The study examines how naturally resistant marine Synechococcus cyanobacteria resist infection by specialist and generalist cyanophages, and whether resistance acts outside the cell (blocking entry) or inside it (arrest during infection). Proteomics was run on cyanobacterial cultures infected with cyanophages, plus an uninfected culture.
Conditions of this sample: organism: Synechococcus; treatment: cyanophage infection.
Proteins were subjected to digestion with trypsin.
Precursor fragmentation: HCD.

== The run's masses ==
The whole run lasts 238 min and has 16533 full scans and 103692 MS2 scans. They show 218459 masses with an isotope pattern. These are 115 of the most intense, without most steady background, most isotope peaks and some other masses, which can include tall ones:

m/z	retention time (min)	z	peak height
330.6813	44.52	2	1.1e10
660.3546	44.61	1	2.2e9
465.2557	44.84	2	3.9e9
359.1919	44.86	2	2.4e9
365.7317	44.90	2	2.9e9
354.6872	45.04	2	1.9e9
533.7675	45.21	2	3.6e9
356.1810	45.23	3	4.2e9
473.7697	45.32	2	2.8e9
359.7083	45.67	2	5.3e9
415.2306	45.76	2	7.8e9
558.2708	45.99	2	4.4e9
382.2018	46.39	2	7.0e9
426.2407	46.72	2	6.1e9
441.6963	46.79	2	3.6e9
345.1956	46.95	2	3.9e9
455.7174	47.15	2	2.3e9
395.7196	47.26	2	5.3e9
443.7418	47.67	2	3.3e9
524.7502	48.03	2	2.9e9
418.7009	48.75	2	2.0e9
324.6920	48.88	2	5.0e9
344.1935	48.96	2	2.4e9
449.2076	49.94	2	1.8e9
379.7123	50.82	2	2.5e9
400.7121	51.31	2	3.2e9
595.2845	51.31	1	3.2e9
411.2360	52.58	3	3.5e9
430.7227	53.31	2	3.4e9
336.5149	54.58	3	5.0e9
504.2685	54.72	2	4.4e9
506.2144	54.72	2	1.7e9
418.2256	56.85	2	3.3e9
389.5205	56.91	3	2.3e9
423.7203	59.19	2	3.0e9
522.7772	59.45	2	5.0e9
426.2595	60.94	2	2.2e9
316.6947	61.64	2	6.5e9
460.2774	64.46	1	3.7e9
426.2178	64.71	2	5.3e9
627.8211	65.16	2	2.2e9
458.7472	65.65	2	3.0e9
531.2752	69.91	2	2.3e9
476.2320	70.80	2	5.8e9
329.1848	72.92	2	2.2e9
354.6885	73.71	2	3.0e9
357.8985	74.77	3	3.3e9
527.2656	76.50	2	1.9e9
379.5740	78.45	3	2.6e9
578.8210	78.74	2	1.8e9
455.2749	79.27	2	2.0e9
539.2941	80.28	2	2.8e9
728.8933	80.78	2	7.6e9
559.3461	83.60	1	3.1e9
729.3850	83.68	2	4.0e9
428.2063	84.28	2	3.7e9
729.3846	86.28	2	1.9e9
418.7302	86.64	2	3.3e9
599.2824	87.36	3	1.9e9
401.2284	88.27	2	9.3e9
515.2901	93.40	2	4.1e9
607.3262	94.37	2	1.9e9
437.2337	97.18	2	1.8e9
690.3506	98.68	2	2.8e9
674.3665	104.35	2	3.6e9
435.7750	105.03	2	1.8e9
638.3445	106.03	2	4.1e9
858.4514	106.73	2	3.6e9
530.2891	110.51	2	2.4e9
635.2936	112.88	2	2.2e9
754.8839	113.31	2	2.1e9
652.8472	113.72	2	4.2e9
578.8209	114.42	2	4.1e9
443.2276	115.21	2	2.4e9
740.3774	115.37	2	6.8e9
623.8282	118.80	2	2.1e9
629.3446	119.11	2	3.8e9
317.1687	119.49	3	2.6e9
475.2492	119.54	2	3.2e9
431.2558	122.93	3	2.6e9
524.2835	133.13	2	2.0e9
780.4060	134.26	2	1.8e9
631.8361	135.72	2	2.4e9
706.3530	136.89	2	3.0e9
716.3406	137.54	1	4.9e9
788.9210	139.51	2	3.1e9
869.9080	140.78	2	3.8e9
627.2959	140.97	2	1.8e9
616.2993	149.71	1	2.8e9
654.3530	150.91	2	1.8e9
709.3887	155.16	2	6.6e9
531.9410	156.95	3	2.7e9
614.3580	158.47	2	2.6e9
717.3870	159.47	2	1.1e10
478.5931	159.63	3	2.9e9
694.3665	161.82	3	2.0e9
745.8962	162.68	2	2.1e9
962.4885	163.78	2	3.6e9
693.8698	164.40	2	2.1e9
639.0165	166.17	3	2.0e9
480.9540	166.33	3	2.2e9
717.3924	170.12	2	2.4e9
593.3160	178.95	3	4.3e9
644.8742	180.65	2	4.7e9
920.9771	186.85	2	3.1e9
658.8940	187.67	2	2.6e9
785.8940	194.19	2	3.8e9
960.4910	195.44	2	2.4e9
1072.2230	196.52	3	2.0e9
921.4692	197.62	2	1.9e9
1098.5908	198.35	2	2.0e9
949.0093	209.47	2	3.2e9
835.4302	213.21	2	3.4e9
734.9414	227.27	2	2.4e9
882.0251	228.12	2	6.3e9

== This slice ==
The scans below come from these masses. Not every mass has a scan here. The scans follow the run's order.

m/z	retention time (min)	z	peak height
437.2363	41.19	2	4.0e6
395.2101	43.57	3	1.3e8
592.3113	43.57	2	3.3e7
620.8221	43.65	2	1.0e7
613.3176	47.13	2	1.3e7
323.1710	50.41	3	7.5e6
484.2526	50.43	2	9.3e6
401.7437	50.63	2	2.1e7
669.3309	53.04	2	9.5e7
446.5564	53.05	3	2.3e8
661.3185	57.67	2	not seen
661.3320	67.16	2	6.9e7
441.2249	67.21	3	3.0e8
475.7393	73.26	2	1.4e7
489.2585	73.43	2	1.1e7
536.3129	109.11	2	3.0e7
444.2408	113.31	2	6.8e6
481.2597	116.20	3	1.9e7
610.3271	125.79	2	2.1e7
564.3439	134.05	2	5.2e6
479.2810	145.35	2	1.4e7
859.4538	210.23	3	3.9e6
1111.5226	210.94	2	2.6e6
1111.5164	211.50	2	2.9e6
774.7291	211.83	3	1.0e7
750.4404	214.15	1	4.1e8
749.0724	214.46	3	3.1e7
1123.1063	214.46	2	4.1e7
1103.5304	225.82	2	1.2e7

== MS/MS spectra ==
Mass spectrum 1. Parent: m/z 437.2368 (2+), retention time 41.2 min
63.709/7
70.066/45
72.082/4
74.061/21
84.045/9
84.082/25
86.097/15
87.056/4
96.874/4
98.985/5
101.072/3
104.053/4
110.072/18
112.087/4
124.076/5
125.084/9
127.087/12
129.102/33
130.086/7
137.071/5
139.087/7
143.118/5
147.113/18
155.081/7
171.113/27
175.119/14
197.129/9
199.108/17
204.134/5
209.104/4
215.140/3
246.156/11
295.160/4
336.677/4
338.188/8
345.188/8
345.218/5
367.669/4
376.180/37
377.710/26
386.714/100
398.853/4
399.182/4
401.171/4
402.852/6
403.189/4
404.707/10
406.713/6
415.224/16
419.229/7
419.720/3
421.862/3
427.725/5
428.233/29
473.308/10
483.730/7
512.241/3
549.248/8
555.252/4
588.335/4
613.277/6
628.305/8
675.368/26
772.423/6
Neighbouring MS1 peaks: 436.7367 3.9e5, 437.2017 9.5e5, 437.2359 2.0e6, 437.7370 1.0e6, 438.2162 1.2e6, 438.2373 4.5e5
Assignment: TPSDKPTK
Match confidence: 99%
Peak assignments: 147.113 y1; 345.218 y3; 473.308 y4; 588.335 y5; 675.368 y6; 338.188 y6^2+; 772.423 y7; 386.714 y7^2+; 199.108 b2; 401.171 b4; 129.102 y1-H2O; 130.086 y1-NH3; 377.710 y7-H2O^2+; 512.241 b5-NH3; 74.061 a1; 171.113 a2; 428.233 p-H2O^2+; 70.066 Imm-P; 84.082 Imm-K-NH3

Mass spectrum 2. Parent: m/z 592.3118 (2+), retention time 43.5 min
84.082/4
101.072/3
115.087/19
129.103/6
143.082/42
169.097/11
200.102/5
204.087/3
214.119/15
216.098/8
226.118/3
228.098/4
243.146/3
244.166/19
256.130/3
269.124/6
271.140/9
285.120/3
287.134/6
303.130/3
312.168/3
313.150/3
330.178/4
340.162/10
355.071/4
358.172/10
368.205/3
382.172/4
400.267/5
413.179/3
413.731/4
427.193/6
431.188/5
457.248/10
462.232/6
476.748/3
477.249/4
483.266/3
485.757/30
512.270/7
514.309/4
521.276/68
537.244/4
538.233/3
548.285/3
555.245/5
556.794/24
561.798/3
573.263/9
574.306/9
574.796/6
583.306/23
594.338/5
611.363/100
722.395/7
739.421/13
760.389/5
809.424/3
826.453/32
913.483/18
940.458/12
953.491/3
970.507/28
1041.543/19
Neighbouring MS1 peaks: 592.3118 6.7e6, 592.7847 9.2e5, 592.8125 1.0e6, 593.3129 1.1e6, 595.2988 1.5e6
Assignment: AAAGSSQPNRPK
Match confidence: 99%
Peak assignments: 244.166 y2; 400.267 y3; 514.309 y4; 611.363 y5; 739.421 y6; 826.453 y7; 413.731 y7^2+; 913.483 y8; 457.248 y8^2+; 970.507 y9; 485.757 y9^2+; 1041.543 y10; 521.276 y10^2+; 556.794 y11^2+; 143.082 b2; 214.119 b3; 271.140 b4; 358.172 b5; 573.263 b7; 940.458 b10; 129.103 y1-H2O; 594.338 y5-NH3; 722.395 y6-NH3; 809.424 y7-NH3; 476.748 y9-H2O^2+; 477.249 y9-NH3^2+; 512.270 y10-H2O^2+; 548.285 y11-NH3^2+; 340.162 b5-H2O; 427.193 b6-H2O; 115.087 a2; 243.146 a4; 330.178 a5; 583.306 p-H2O^2+; 200.102 AAG internal; 216.098 SQ internal; 226.118 QP internal; 285.120 SSQ-H2O internal; 287.134 AAGS internal; 303.130 SSQ internal; 313.150 SQP internal; 368.205 PNR internal; 84.082 Imm-K-NH3; 101.072 Imm-Q

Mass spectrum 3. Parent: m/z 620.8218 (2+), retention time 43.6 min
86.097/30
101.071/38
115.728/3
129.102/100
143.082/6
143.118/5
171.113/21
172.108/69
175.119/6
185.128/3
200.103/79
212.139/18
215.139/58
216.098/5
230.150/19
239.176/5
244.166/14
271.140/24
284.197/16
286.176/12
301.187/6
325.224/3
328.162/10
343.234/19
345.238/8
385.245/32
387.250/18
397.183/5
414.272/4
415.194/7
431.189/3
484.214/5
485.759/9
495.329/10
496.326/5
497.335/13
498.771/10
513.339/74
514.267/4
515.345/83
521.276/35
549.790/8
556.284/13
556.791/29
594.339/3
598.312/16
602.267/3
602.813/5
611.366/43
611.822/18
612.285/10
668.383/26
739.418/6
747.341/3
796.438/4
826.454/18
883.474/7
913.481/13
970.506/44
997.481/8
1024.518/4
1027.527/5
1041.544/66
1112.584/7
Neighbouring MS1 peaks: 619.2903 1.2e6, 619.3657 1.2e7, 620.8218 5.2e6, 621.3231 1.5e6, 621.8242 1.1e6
Against scan 2, the neutral mass is about 57.02 Da heavier. Shared peaks include scan 2's y6, y7, y8, y9, y9^2+, y10, y10^2+ and y11^2+. Shifted by that mass: scan 2's b2 to 200.103, b3 to 271.140, b4 to 328.162, b5 to 415.194, b10 to 997.481.
Assignment: (cam)-AAAGSSQPNRPK
Match confidence: 75%
Peak assignments: 244.166 y2; 611.366 y5; 739.418 y6; 826.454 y7; 913.481 y8; 970.506 y9; 485.759 y9^2+; 1041.544 y10; 521.276 y10^2+; 1112.584 y11; 556.791 y11^2+; 200.103 b2; 271.140 b3; 328.162 b4; 415.194 b5; 997.481 b10; 129.102 y1-H2O; 594.339 y5-NH3; 1024.518 y10-NH3; 397.183 b5-H2O; 484.214 b6-H2O; 101.071 a1; 172.108 a2; 611.822 p-H2O^2+; 143.082 AA internal; 216.098 SQ internal

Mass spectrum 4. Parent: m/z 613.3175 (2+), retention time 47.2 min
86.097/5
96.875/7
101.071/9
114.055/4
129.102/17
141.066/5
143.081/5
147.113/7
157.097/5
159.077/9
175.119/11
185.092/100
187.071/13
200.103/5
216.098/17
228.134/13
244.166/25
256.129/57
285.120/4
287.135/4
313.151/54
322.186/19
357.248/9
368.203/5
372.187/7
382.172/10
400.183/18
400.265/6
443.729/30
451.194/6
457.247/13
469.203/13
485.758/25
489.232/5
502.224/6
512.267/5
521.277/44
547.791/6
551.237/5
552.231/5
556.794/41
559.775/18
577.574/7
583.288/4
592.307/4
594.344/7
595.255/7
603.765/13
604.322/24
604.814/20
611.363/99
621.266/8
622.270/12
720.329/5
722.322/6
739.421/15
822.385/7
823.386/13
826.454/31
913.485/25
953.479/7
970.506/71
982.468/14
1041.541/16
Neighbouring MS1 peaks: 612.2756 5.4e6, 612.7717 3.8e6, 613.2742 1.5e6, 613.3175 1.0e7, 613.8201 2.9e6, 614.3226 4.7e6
Relative to scan 2, the neutral mass is about 42.01 Da heavier. The peaks in common include scan 2's y7, y8, y8^2+, y9, y9^2+, y10, y10^2+ and y11^2+. Shifted by that mass: scan 2's b2 to 185.092, b3 to 256.129, b4 to 313.151, b5 to 400.183, b10 to 982.468.
Assignment: (ac)-AAAGSSQPNRPK
Match confidence: 99%
Peak assignments: 147.113 y1; 244.166 y2; 400.265 y3; 611.363 y5; 739.421 y6; 826.454 y7; 913.485 y8; 457.247 y8^2+; 970.506 y9; 485.758 y9^2+; 1041.541 y10; 521.277 y10^2+; 556.794 y11^2+; 114.055 b1; 185.092 b2; 256.129 b3; 313.151 b4; 400.183 b5; 982.468 b10; 129.102 y1-H2O; 953.479 y9-NH3; 512.267 y10-H2O^2+; 547.791 y11-H2O^2+; 382.172 b5-H2O; 469.203 b6-H2O; 157.097 a2; 228.134 a3; 372.187 a5; 143.081 AA internal; 200.103 AAG internal; 216.098 SQ internal; 287.135 AAGS internal; 368.203 PNR internal; 101.071 Imm-Q

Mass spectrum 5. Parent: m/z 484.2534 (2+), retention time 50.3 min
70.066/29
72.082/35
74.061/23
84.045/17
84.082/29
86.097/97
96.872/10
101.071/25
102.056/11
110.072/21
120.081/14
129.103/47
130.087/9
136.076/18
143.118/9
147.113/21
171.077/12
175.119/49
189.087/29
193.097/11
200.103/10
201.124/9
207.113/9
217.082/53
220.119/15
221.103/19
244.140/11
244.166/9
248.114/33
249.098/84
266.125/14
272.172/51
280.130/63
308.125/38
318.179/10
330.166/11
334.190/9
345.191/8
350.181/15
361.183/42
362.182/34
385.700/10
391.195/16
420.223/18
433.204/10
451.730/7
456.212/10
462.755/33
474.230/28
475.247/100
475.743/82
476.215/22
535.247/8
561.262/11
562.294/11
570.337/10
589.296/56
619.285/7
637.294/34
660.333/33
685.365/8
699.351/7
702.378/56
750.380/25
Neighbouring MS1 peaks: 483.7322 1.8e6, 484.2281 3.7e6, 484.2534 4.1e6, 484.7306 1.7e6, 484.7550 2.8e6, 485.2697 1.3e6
Assignment: QHIIDGER
Match confidence: 99%
Peak assignments: 175.119 y1; 361.183 y3; 476.215 y4; 589.296 y5; 702.378 y6; 420.223 y7^2+; 266.125 b2; 248.114 b2-H2O; 249.098 b2-NH3; 362.182 b3-NH3; 101.071 a1; 475.247 p-H2O^2+; 475.743 p-NH3^2+; 84.045 Imm-E-H2O; 86.097 Imm-L/I; 102.056 Imm-E; 110.072 Imm-H

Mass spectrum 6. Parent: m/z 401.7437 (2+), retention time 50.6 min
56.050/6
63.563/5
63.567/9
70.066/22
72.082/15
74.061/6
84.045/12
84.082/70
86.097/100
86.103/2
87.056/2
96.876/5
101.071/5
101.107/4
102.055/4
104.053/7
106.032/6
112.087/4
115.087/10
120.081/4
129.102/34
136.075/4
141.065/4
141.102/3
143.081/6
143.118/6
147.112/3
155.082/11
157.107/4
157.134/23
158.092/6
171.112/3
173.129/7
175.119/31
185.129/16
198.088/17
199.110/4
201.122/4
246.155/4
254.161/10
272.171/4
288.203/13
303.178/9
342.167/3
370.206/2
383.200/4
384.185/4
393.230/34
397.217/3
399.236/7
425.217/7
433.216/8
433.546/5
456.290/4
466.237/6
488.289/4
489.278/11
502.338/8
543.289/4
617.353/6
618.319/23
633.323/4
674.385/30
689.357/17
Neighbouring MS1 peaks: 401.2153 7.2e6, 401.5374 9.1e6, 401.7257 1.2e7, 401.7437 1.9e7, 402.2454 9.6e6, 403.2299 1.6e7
Assignment: KGDLITR
Match confidence: 95%
Peak assignments: 175.119 y1; 502.338 y4; 617.353 y5; 674.385 y6; 157.107 y1-H2O; 158.092 y1-NH3; 199.110 b4-NH3^2+; 101.107 a1; 393.230 p-NH3^2+; 74.061 Imm-T; 84.082 Imm-K-NH3; 86.097 Imm-L/I; 112.087 Imm-R-NH3

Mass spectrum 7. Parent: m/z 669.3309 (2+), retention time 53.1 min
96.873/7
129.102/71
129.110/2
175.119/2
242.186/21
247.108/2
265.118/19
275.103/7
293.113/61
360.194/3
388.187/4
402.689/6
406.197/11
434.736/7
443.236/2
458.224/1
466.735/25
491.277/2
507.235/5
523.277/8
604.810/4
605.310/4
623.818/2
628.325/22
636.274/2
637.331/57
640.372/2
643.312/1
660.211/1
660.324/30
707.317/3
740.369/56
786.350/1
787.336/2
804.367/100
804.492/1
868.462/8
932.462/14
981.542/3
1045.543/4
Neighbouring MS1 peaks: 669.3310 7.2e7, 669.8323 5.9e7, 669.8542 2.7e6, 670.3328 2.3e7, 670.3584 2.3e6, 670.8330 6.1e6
Assignment: EYIKPAEQGM(ox)R
Match confidence: 99%
Peak assignments: 175.119 y1; 507.235 y4; 636.274 y5; 707.317 y6; 804.367 y7; 402.689 y7^2+; 932.462 y8; 466.735 y8^2+; 1045.543 y9; 523.277 y9^2+; 604.810 y10^2+; 293.113 b2; 406.197 b3; 443.236 y4-CH4SO; 643.312 y6-CH4SO; 740.369 y7-CH4SO; 786.350 y7-H2O; 787.336 y7-NH3; 868.462 y8-CH4SO; 434.736 y8-CH4SO^2+; 458.224 y8-NH3^2+; 981.542 y9-CH4SO; 491.277 y9-CH4SO^2+; 275.103 b2-H2O; 388.187 b3-H2O; 265.118 a2; 637.331 p-CH4SO^2+; 660.324 p-H2O^2+; 242.186 IK internal; 605.310 y10^2+ 13C

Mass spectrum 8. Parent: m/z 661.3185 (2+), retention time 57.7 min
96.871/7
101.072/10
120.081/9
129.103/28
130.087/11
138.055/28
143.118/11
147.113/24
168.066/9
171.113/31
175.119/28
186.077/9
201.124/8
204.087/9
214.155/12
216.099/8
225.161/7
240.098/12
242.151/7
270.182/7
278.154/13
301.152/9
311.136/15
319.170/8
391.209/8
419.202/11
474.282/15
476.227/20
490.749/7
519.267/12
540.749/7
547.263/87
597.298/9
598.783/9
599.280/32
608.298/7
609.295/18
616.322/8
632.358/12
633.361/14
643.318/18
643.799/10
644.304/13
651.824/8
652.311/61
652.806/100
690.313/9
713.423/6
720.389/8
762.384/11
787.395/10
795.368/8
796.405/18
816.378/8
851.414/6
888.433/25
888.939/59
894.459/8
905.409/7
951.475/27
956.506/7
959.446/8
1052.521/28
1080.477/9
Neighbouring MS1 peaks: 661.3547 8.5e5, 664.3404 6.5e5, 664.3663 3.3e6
Assignment: QLNDKEC(cam)GVMK
Match confidence: 98%
Peak assignments: 147.113 y1; 278.154 y2; 851.414 y7; 1080.477 y9; 540.749 y9^2+; 242.151 b2; 129.103 y1-H2O; 130.087 y1-NH3; 101.072 a1; 214.155 a2; 652.311 p-H2O^2+; 652.806 p-NH3^2+

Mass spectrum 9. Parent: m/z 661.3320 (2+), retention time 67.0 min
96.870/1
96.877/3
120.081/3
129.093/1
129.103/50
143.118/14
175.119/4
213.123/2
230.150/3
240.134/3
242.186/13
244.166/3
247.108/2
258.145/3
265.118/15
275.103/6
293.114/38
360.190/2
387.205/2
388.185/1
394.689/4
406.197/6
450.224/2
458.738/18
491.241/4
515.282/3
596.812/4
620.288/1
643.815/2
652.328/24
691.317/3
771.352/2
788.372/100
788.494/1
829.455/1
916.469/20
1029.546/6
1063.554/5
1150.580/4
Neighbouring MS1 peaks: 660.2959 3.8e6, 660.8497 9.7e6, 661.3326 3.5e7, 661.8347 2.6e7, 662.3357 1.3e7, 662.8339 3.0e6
Against scan 7, the neutral mass is about 16.00 Da lighter. Shared peaks include scan 7's b2, b3 and y1. Shifted by that mass, divided by the ion's charge: that scan's y4 to 491.241, y5 to 620.288, y6 to 691.317, y7 to 788.372, y7^2+ to 394.689.
Assignment: EYIKPAEQGMR
Match confidence: 99%
Peak assignments: 175.119 y1; 491.241 y4; 620.288 y5; 691.317 y6; 788.372 y7; 394.689 y7^2+; 916.469 y8; 458.738 y8^2+; 1029.546 y9; 515.282 y9^2+; 596.812 y10^2+; 293.114 b2; 406.197 b3; 771.352 y7-NH3; 450.224 y8-NH3^2+; 275.103 b2-H2O; 388.185 b3-H2O; 265.118 a2; 652.328 p-H2O^2+; 242.186 IK internal

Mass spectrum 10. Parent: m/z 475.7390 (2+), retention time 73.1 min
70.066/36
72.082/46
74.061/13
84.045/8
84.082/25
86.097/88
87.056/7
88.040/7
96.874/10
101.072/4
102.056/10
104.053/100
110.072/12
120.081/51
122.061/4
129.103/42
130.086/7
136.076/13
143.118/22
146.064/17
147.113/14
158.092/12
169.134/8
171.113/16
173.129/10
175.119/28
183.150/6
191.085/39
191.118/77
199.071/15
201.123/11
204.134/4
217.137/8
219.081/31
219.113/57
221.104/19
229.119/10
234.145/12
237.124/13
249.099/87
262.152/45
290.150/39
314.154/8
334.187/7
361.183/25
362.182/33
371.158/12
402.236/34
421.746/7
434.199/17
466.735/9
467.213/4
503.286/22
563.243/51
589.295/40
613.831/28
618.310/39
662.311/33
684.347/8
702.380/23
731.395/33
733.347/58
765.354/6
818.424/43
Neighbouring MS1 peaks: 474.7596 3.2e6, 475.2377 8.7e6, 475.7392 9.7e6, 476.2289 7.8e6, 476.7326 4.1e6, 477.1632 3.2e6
Against scan 5, the neutral mass is about 17.03 Da lighter. Recurring here: scan 5's y1, y3, y5 and y6. Shifted by that mass: scan 5's b2 to 249.099.
Assignment: (pyro)-QHIIDGER
Match confidence: 90%
Peak assignments: 175.119 y1; 361.183 y3; 589.295 y5; 702.380 y6; 249.099 b2; 362.182 b3; 158.092 y1-NH3; 84.045 a1; 221.104 a2; 334.187 a3; 466.735 p-H2O^2+; 86.097 Imm-L/I; 88.040 Imm-D; 101.072 Imm-Q; 102.056 Imm-E; 110.072 Imm-H
Probable co-eluting peptide: AFAVEGDSR (2+), giving 219.113 b2; 262.152 y2; 290.150 b3; 434.199 y4; 563.243 y5; 662.311 y6; 733.347 y7

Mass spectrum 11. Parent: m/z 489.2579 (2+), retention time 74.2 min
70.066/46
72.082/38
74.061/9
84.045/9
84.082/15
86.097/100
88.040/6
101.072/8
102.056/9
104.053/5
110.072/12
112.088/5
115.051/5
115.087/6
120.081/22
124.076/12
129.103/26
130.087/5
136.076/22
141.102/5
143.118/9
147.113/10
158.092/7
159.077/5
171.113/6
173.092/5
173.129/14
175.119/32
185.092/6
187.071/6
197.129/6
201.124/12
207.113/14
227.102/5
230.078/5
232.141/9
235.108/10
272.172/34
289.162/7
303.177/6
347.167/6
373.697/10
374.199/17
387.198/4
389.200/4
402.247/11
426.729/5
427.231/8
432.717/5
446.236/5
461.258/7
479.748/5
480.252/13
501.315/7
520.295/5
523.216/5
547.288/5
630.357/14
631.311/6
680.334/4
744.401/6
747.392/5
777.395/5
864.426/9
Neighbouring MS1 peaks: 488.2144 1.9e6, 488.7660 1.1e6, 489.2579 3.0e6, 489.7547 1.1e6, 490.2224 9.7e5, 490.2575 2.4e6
Assignment: ISM(ox)EVLNR
Match confidence: 99%
Peak assignments: 175.119 y1; 289.162 y2; 402.247 y3; 501.315 y4; 630.357 y5; 777.395 y6; 389.200 y6^2+; 864.426 y7; 432.717 y7^2+; 201.124 b2; 158.092 y1-NH3; 173.129 a2; 480.252 p-H2O^2+; 72.082 Imm-V; 84.045 Imm-E-H2O; 86.097 Imm-L/I; 102.056 Imm-E; 104.053 Imm-M; 112.088 Imm-R-NH3

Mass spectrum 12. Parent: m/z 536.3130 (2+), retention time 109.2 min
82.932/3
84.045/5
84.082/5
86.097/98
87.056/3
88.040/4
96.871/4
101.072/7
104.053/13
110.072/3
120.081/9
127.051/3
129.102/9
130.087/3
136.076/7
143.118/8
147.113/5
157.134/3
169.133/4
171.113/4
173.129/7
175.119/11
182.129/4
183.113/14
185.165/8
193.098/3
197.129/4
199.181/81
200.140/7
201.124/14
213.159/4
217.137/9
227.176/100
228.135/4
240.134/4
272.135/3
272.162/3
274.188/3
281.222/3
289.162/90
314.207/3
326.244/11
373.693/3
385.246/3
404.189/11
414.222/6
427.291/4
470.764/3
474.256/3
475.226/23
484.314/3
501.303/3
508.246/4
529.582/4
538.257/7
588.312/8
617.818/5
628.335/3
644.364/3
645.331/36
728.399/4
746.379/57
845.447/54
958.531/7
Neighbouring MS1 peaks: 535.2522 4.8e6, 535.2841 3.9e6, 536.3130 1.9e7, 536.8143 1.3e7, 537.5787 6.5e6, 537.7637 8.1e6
Assignment: ILVTGIAN(deam)NR
Match confidence: 99%
Peak assignments: 175.119 y1; 289.162 y2; 404.189 y3; 475.226 y4; 588.312 y5; 645.331 y6; 746.379 y7; 373.693 y7^2+; 845.447 y8; 958.531 y9; 227.176 b2; 326.244 b3; 427.291 b4; 484.314 b5; 272.135 y2-NH3; 414.222 y8-H2O^2+; 470.764 y9-H2O^2+; 199.181 a2; 143.118 GI-CO internal; 171.113 GI internal; 173.129 VT-CO internal; 183.113 VT-H2O internal; 185.165 LV-CO internal; 201.124 VT internal; 213.159 LV internal; 272.162 TGI internal; 314.207 LVT internal; 86.097 Imm-L/I; 87.056 Imm-N

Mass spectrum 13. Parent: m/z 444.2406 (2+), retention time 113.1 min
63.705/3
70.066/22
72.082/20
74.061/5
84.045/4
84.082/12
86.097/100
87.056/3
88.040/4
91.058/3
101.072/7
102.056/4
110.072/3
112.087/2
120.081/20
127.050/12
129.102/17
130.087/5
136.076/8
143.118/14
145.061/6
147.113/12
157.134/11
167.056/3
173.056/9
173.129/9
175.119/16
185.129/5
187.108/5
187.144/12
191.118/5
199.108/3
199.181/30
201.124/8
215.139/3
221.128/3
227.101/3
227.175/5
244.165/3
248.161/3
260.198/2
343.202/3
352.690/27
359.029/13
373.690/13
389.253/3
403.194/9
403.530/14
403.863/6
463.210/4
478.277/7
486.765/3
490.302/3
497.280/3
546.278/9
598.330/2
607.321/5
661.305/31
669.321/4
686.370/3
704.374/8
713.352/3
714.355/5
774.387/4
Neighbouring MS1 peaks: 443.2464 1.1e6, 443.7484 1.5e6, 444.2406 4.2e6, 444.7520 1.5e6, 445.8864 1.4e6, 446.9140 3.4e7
Assignment: LIDWNAR
Match confidence: 98%
Peak assignments: 175.119 y1; 546.278 y4; 661.305 y5; 774.387 y6; 227.175 b2; 199.181 a2; 86.097 Imm-L/I; 87.056 Imm-N; 88.040 Imm-D; 112.087 Imm-R-NH3

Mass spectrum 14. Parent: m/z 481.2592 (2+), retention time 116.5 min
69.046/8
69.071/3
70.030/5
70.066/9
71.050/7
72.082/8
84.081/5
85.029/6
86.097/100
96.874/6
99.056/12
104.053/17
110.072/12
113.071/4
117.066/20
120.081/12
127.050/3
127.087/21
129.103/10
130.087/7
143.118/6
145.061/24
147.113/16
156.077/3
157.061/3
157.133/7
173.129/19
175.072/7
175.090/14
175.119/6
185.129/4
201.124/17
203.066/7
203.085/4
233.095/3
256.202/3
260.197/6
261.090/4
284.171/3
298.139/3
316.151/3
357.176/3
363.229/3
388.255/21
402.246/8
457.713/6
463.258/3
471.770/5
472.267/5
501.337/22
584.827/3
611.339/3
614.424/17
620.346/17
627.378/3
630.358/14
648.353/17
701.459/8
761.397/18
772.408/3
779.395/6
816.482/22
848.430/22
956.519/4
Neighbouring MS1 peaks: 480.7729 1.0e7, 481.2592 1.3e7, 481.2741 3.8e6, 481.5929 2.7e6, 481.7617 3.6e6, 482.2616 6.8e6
Relative to scan 11, this peptide measures about 16.00 Da lighter. The peaks in common include that scan's b2, y1, y3 and y5. Moved by the same mass: that scan's y6 to 761.397, y7 to 848.430.
Assignment: ISMEVLNR
Match confidence: 98%
Peak assignments: 175.119 y1; 402.246 y3; 630.358 y5; 761.397 y6; 848.430 y7; 201.124 b2; 173.129 a2; 72.082 Imm-V; 86.097 Imm-L/I; 104.053 Imm-M

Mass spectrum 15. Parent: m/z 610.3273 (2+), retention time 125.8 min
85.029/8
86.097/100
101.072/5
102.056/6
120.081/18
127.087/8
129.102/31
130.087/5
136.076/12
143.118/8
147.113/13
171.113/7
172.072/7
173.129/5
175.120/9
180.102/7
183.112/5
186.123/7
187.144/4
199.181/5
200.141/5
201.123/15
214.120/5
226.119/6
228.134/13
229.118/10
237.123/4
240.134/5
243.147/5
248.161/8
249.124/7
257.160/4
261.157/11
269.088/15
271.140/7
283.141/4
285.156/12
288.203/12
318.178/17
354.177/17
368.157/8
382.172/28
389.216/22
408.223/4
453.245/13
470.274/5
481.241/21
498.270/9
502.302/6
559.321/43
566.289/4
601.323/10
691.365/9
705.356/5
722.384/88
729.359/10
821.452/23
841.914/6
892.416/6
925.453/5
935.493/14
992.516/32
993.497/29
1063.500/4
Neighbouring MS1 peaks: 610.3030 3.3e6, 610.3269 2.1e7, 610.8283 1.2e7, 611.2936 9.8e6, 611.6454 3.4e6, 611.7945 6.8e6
Assignment: GGLGNVYGLAGNK
Match confidence: 99%
Peak assignments: 147.113 y1; 261.157 y2; 318.178 y3; 389.216 y4; 502.302 y5; 559.321 y6; 722.384 y7; 821.452 y8; 935.493 y9; 992.516 y10; 228.134 b3; 285.156 b4; 498.270 b6; 129.102 y1-H2O; 130.087 y1-NH3; 243.147 y2-H2O; 705.356 y7-NH3; 382.172 b5-NH3; 481.241 b6-NH3; 200.141 a3; 257.160 a4; 470.274 a6; 601.323 p-H2O^2+; 143.118 GL-CO internal; 171.113 GL internal; 172.072 GN internal; 186.123 NV-CO internal; 214.120 NV internal; 271.140 GNV internal; 86.097 Imm-L/I; 136.076 Imm-Y

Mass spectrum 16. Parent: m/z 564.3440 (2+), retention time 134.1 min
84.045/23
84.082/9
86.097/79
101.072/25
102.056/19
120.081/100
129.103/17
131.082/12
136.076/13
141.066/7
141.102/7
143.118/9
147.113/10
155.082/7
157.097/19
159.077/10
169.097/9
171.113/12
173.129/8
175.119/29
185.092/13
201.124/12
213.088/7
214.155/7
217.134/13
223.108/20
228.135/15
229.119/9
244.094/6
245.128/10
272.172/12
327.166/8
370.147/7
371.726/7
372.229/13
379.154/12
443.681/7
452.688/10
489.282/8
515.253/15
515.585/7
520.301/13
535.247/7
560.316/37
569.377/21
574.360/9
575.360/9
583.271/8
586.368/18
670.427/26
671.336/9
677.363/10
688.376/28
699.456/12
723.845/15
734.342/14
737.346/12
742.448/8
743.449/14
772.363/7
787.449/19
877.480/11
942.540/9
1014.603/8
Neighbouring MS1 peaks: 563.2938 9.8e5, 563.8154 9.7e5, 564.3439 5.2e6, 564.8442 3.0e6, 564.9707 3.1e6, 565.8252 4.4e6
Assignment: LGSSITPLIAR
Match confidence: 99%
Peak assignments: 175.119 y1; 569.377 y5; 670.427 y6; 1014.603 y10; 171.113 b2; 327.166 b4-H2O; 143.118 a2; 86.097 Imm-L/I

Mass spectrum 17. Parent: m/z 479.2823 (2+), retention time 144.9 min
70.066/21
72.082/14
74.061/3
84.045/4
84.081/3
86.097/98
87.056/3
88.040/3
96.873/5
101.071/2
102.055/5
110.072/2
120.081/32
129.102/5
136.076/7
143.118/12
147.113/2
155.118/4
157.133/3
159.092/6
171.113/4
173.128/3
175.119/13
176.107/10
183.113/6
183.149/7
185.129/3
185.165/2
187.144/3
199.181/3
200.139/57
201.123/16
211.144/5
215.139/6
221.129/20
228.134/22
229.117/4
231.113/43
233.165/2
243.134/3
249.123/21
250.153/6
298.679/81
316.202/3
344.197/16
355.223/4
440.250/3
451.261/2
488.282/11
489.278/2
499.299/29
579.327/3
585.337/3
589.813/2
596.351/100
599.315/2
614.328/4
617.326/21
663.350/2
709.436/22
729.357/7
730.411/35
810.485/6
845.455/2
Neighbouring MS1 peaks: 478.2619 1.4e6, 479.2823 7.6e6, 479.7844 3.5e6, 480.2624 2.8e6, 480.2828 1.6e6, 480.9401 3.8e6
Assignment: FTLPPLNR
Match confidence: 98%
Peak assignments: 175.119 y1; 499.299 y4; 250.153 y4^2+; 596.351 y5; 298.679 y5^2+; 709.436 y6; 355.223 y6^2+; 810.485 y7; 249.123 b2; 579.327 y5-NH3; 231.113 b2-H2O; 344.197 b3-H2O; 221.129 a2; 183.149 LP-CO internal; 187.144 TL-CO internal; 200.139 LN-CO internal; 211.144 LP internal; 215.139 TL internal; 228.134 LN internal; 70.066 Imm-P; 74.061 Imm-T; 86.097 Imm-L/I; 87.056 Imm-N; 120.081 Imm-F

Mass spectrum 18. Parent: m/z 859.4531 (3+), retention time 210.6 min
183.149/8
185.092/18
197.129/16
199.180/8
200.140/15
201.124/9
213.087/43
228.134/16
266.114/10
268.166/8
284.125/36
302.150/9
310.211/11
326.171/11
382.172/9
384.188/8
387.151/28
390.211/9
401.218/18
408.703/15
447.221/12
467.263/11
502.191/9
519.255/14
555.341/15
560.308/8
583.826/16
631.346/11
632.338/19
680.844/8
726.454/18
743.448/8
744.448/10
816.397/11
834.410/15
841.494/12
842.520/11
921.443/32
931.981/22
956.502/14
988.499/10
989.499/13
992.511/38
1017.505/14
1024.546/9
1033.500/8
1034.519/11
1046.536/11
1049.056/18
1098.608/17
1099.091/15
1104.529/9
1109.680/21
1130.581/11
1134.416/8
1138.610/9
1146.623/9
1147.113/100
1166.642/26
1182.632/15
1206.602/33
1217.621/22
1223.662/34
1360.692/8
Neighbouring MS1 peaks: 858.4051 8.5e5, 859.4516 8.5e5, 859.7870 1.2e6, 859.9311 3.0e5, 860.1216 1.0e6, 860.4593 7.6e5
Assignment: DPAPVLPLREEPDLLSW(ox)LEASGR
Match confidence: 90%
Peak assignments: 390.211 y4; 519.255 y5; 632.338 y6; 834.410 y7; 921.443 y8; 1034.519 y9; 992.511 y17^2+; 1049.056 y18^2+; 1147.113 y20^2+; 1182.632 y21^2+; 213.087 b2; 284.125 b3; 302.150 y3-NH3; 816.397 y7-H2O; 408.703 y7-H2O^2+; 1017.505 y9-NH3; 1130.581 y10-NH3; 1138.610 y20-NH3^2+; 266.114 b3-H2O; 185.092 a2; 197.129 PV internal; 201.124 LS internal; 268.166 APV internal; 310.211 PVL internal; 326.171 PDL internal

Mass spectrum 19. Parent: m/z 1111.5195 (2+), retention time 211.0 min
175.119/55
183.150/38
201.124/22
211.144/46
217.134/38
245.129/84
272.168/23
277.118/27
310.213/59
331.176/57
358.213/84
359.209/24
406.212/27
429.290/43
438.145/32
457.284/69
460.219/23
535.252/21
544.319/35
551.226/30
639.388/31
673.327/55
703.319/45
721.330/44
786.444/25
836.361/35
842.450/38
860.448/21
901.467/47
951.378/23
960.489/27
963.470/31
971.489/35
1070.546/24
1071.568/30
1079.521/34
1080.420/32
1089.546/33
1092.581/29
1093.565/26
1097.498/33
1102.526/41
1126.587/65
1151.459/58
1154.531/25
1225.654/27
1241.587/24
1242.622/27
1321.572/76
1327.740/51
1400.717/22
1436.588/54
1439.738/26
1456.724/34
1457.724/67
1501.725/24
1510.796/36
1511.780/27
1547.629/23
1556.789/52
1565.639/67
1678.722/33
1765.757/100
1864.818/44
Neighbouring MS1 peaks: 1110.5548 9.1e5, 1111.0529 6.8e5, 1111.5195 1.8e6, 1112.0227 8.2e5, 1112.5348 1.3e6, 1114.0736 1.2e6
Assignment: FPIVSIEDGLAEDDWEGW(ox)K
Match confidence: 75%
Peak assignments: 406.212 y3; 535.252 y4; 721.330 y5; 836.361 y6; 951.378 y7; 1080.420 y8; 1151.459 y9; 1321.572 y11; 1436.588 y12; 1565.639 y13; 1678.722 y14; 1765.757 y15; 1864.818 y16; 245.129 b2; 358.213 b3; 457.284 b4; 544.319 b5; 786.444 b7; 901.467 b8; 1071.568 b10; 1501.725 b14; 331.176 y2-H2O; 703.319 y5-H2O; 1547.629 y13-H2O; 639.388 b6-H2O; 217.134 a2; 429.290 a4; 1102.526 p-H2O^2+; 183.150 PI-CO internal; 201.124 SI internal; 211.144 PI internal; 310.213 PIV internal

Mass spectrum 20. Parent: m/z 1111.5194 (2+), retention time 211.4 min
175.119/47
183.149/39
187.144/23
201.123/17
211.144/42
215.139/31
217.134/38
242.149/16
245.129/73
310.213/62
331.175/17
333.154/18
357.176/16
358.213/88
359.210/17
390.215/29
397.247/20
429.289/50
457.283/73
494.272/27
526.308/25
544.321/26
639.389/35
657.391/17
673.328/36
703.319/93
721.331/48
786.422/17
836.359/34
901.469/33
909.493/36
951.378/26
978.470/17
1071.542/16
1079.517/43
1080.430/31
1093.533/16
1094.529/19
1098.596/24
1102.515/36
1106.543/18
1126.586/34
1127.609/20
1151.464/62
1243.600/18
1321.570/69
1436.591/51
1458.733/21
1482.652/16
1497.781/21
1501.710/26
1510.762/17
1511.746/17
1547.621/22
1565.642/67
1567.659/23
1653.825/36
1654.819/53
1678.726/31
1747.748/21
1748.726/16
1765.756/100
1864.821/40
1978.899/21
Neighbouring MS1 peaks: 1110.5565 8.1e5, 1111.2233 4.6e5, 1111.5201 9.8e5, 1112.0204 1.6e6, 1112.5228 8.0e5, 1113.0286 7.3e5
Assignment: FPIVSIEDGLAEDDW(ox)EGWK
Match confidence: 70%
Peak assignments: 390.215 y3; 721.331 y5; 836.359 y6; 951.378 y7; 1080.430 y8; 1151.464 y9; 1321.570 y11; 1436.591 y12; 1565.642 y13; 1678.726 y14; 1765.756 y15; 1864.821 y16; 245.129 b2; 358.213 b3; 457.283 b4; 901.469 b8; 1501.710 b14; 703.319 y5-H2O; 1547.621 y13-H2O; 1747.748 y15-H2O; 1748.726 y15-NH3; 526.308 b5-H2O; 639.389 b6-H2O; 217.134 a2; 429.289 a4; 1102.515 p-H2O^2+; 183.149 PI-CO internal; 201.123 SI internal; 211.144 PI internal; 242.149 GLA internal; 310.213 PIV internal; 357.176 DGLA internal; 397.247 PIVS internal

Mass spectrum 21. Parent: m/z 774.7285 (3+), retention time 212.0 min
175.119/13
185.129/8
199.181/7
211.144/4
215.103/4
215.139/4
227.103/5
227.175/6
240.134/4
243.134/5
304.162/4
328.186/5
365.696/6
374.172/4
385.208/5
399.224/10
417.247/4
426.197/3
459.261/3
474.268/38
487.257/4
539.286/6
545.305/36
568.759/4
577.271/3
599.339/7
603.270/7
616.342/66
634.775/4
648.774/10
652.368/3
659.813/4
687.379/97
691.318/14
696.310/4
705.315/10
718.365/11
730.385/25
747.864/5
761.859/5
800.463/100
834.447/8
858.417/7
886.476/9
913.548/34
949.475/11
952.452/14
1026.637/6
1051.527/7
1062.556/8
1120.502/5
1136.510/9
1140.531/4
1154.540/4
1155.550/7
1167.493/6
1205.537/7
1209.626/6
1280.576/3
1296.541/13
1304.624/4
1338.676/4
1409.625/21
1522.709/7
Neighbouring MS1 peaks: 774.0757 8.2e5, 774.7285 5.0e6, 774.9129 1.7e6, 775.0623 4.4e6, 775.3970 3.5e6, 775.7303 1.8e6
Assignment: LEKLDSGDYDC(cam)LILAAAGLER
Match confidence: 99%
Peak assignments: 175.119 y1; 304.162 y2; 417.247 y3; 474.268 y4; 545.305 y5; 616.342 y6; 687.379 y7; 800.463 y8; 913.548 y9; 1026.637 y10; 243.134 b2; 599.339 b5; 858.417 b8; 1136.510 b10; 568.759 b10^2+; 1296.541 b11; 648.774 b11^2+; 1409.625 b12; 705.315 b12^2+; 1522.709 b13; 761.859 b13^2+; 696.310 b12-H2O^2+; 215.139 a2; 185.129 LA internal; 199.181 LI-CO internal; 227.175 LI internal
Probable co-eluting peptide: LPEFLDGAEAIAFR (2+), giving 211.144 b2; 487.257 b4; 834.447 y8; 949.475 y9; 1062.556 y10; 1209.626 y11; 1338.676 y12

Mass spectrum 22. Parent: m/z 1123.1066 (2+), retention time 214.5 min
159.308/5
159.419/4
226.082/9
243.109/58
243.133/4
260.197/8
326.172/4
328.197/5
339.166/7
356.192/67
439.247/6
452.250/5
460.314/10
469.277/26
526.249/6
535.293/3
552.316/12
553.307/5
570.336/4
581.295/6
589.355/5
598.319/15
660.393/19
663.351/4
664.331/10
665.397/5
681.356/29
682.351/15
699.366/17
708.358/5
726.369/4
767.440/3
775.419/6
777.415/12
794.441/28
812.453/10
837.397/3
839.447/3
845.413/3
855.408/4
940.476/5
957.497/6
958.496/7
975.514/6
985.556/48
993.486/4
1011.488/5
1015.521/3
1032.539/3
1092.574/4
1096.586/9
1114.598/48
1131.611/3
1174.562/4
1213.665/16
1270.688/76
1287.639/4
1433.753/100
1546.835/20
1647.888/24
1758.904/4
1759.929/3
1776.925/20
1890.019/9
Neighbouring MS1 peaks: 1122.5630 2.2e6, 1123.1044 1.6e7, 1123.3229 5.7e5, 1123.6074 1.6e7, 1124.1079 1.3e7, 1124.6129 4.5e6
Assignment: NQLLETIYGVEPLDAETVIK
Match confidence: 99%
Peak assignments: 260.197 y2; 460.314 y4; 589.355 y5; 660.393 y6; 775.419 y7; 985.556 y9; 1114.598 y10; 1213.665 y11; 1270.688 y12; 1433.753 y13; 1546.835 y14; 1647.888 y15; 1776.925 y16; 1890.019 y17; 243.109 b2; 356.192 b3; 469.277 b4; 598.319 b5; 699.366 b6; 812.453 b7; 975.514 b8; 1032.539 b9; 1131.611 b10; 1096.586 y10-H2O; 1758.904 y16-H2O; 226.082 b2-NH3; 339.166 b3-NH3; 452.250 b4-NH3; 581.295 b5-NH3; 681.356 b6-H2O; 794.441 b7-H2O; 957.497 b8-H2O; 958.496 b8-NH3; 328.197 a3; 243.133 LE internal; 326.172 VEP internal; 526.249 PLDAE internal

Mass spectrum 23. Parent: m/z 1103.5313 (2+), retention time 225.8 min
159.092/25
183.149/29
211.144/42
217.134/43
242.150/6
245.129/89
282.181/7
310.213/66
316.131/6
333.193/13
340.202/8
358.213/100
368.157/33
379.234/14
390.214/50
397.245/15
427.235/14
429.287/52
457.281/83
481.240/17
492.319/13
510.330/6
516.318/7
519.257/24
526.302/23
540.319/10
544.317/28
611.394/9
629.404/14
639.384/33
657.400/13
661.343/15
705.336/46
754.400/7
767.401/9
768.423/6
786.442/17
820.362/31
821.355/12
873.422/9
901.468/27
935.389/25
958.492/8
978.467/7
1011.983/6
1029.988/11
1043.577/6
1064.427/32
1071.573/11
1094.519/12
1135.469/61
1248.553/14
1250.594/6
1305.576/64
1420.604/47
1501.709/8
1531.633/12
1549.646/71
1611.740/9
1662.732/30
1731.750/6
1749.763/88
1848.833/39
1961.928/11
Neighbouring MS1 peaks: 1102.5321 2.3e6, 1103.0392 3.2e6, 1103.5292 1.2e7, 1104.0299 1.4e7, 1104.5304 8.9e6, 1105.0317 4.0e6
Assignment: FPIVSIEDGLAEDDWEGWK
Match confidence: 90%
Peak assignments: 333.193 y2; 390.214 y3; 519.257 y4; 705.336 y5; 820.362 y6; 935.389 y7; 1064.427 y8; 1135.469 y9; 1248.553 y10; 1305.576 y11; 1420.604 y12; 1549.646 y13; 1662.732 y14; 1749.763 y15; 1848.833 y16; 1961.928 y17; 1029.988 y18^2+; 245.129 b2; 358.213 b3; 457.281 b4; 544.317 b5; 657.400 b6; 786.442 b7; 901.468 b8; 958.492 b9; 1071.573 b10; 1501.709 b14; 1531.633 y13-H2O; 1731.750 y15-H2O; 340.202 b3-H2O; 526.302 b5-H2O; 639.384 b6-H2O; 768.423 b7-H2O; 217.134 a2; 429.287 a4; 516.318 a5; 629.404 a6; 1043.577 a10; 1094.519 p-H2O^2+; 183.149 PI-CO internal; 211.144 PI internal; 242.150 GLA internal; 310.213 PIV internal; 316.131 WE internal; 397.245 PIVS internal; 510.330 PIVSI internal; 159.092 Imm-W

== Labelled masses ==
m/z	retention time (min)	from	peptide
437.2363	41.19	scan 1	TPSDKPTK
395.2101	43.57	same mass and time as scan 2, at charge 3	AAAGSSQPNRPK
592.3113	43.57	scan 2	AAAGSSQPNRPK
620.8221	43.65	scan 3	(cam)-AAAGSSQPNRPK (uncertain)
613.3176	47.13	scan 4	(ac)-AAAGSSQPNRPK
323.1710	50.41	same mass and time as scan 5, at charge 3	QHIIDGER
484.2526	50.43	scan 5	QHIIDGER
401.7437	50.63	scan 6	KGDLITR
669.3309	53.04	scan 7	EYIKPAEQGM(ox)R
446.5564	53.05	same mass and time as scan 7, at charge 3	EYIKPAEQGM(ox)R
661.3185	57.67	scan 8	QLNDKEC(cam)GVMK
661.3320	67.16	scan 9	EYIKPAEQGMR
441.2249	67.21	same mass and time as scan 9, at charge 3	EYIKPAEQGMR
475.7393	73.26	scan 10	(pyro)-QHIIDGER
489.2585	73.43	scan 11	ISM(ox)EVLNR
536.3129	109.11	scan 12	ILVTGIAN(deam)NR
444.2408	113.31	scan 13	LIDWNAR
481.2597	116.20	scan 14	ISMEVLNR
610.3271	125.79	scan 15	GGLGNVYGLAGNK
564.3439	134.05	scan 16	LGSSITPLIAR
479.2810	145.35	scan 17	FTLPPLNR
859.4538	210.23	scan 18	DPAPVLPLREEPDLLSW(ox)LEASGR
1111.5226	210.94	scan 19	FPIVSIEDGLAEDDWEGW(ox)K (uncertain)
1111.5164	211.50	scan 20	FPIVSIEDGLAEDDW(ox)EGWK (uncertain)
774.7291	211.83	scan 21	LEKLDSGDYDC(cam)LILAAAGLER
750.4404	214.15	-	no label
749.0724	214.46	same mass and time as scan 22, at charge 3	NQLLETIYGVEPLDAETVIK
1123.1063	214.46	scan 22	NQLLETIYGVEPLDAETVIK
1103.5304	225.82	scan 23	FPIVSIEDGLAEDDWEGWK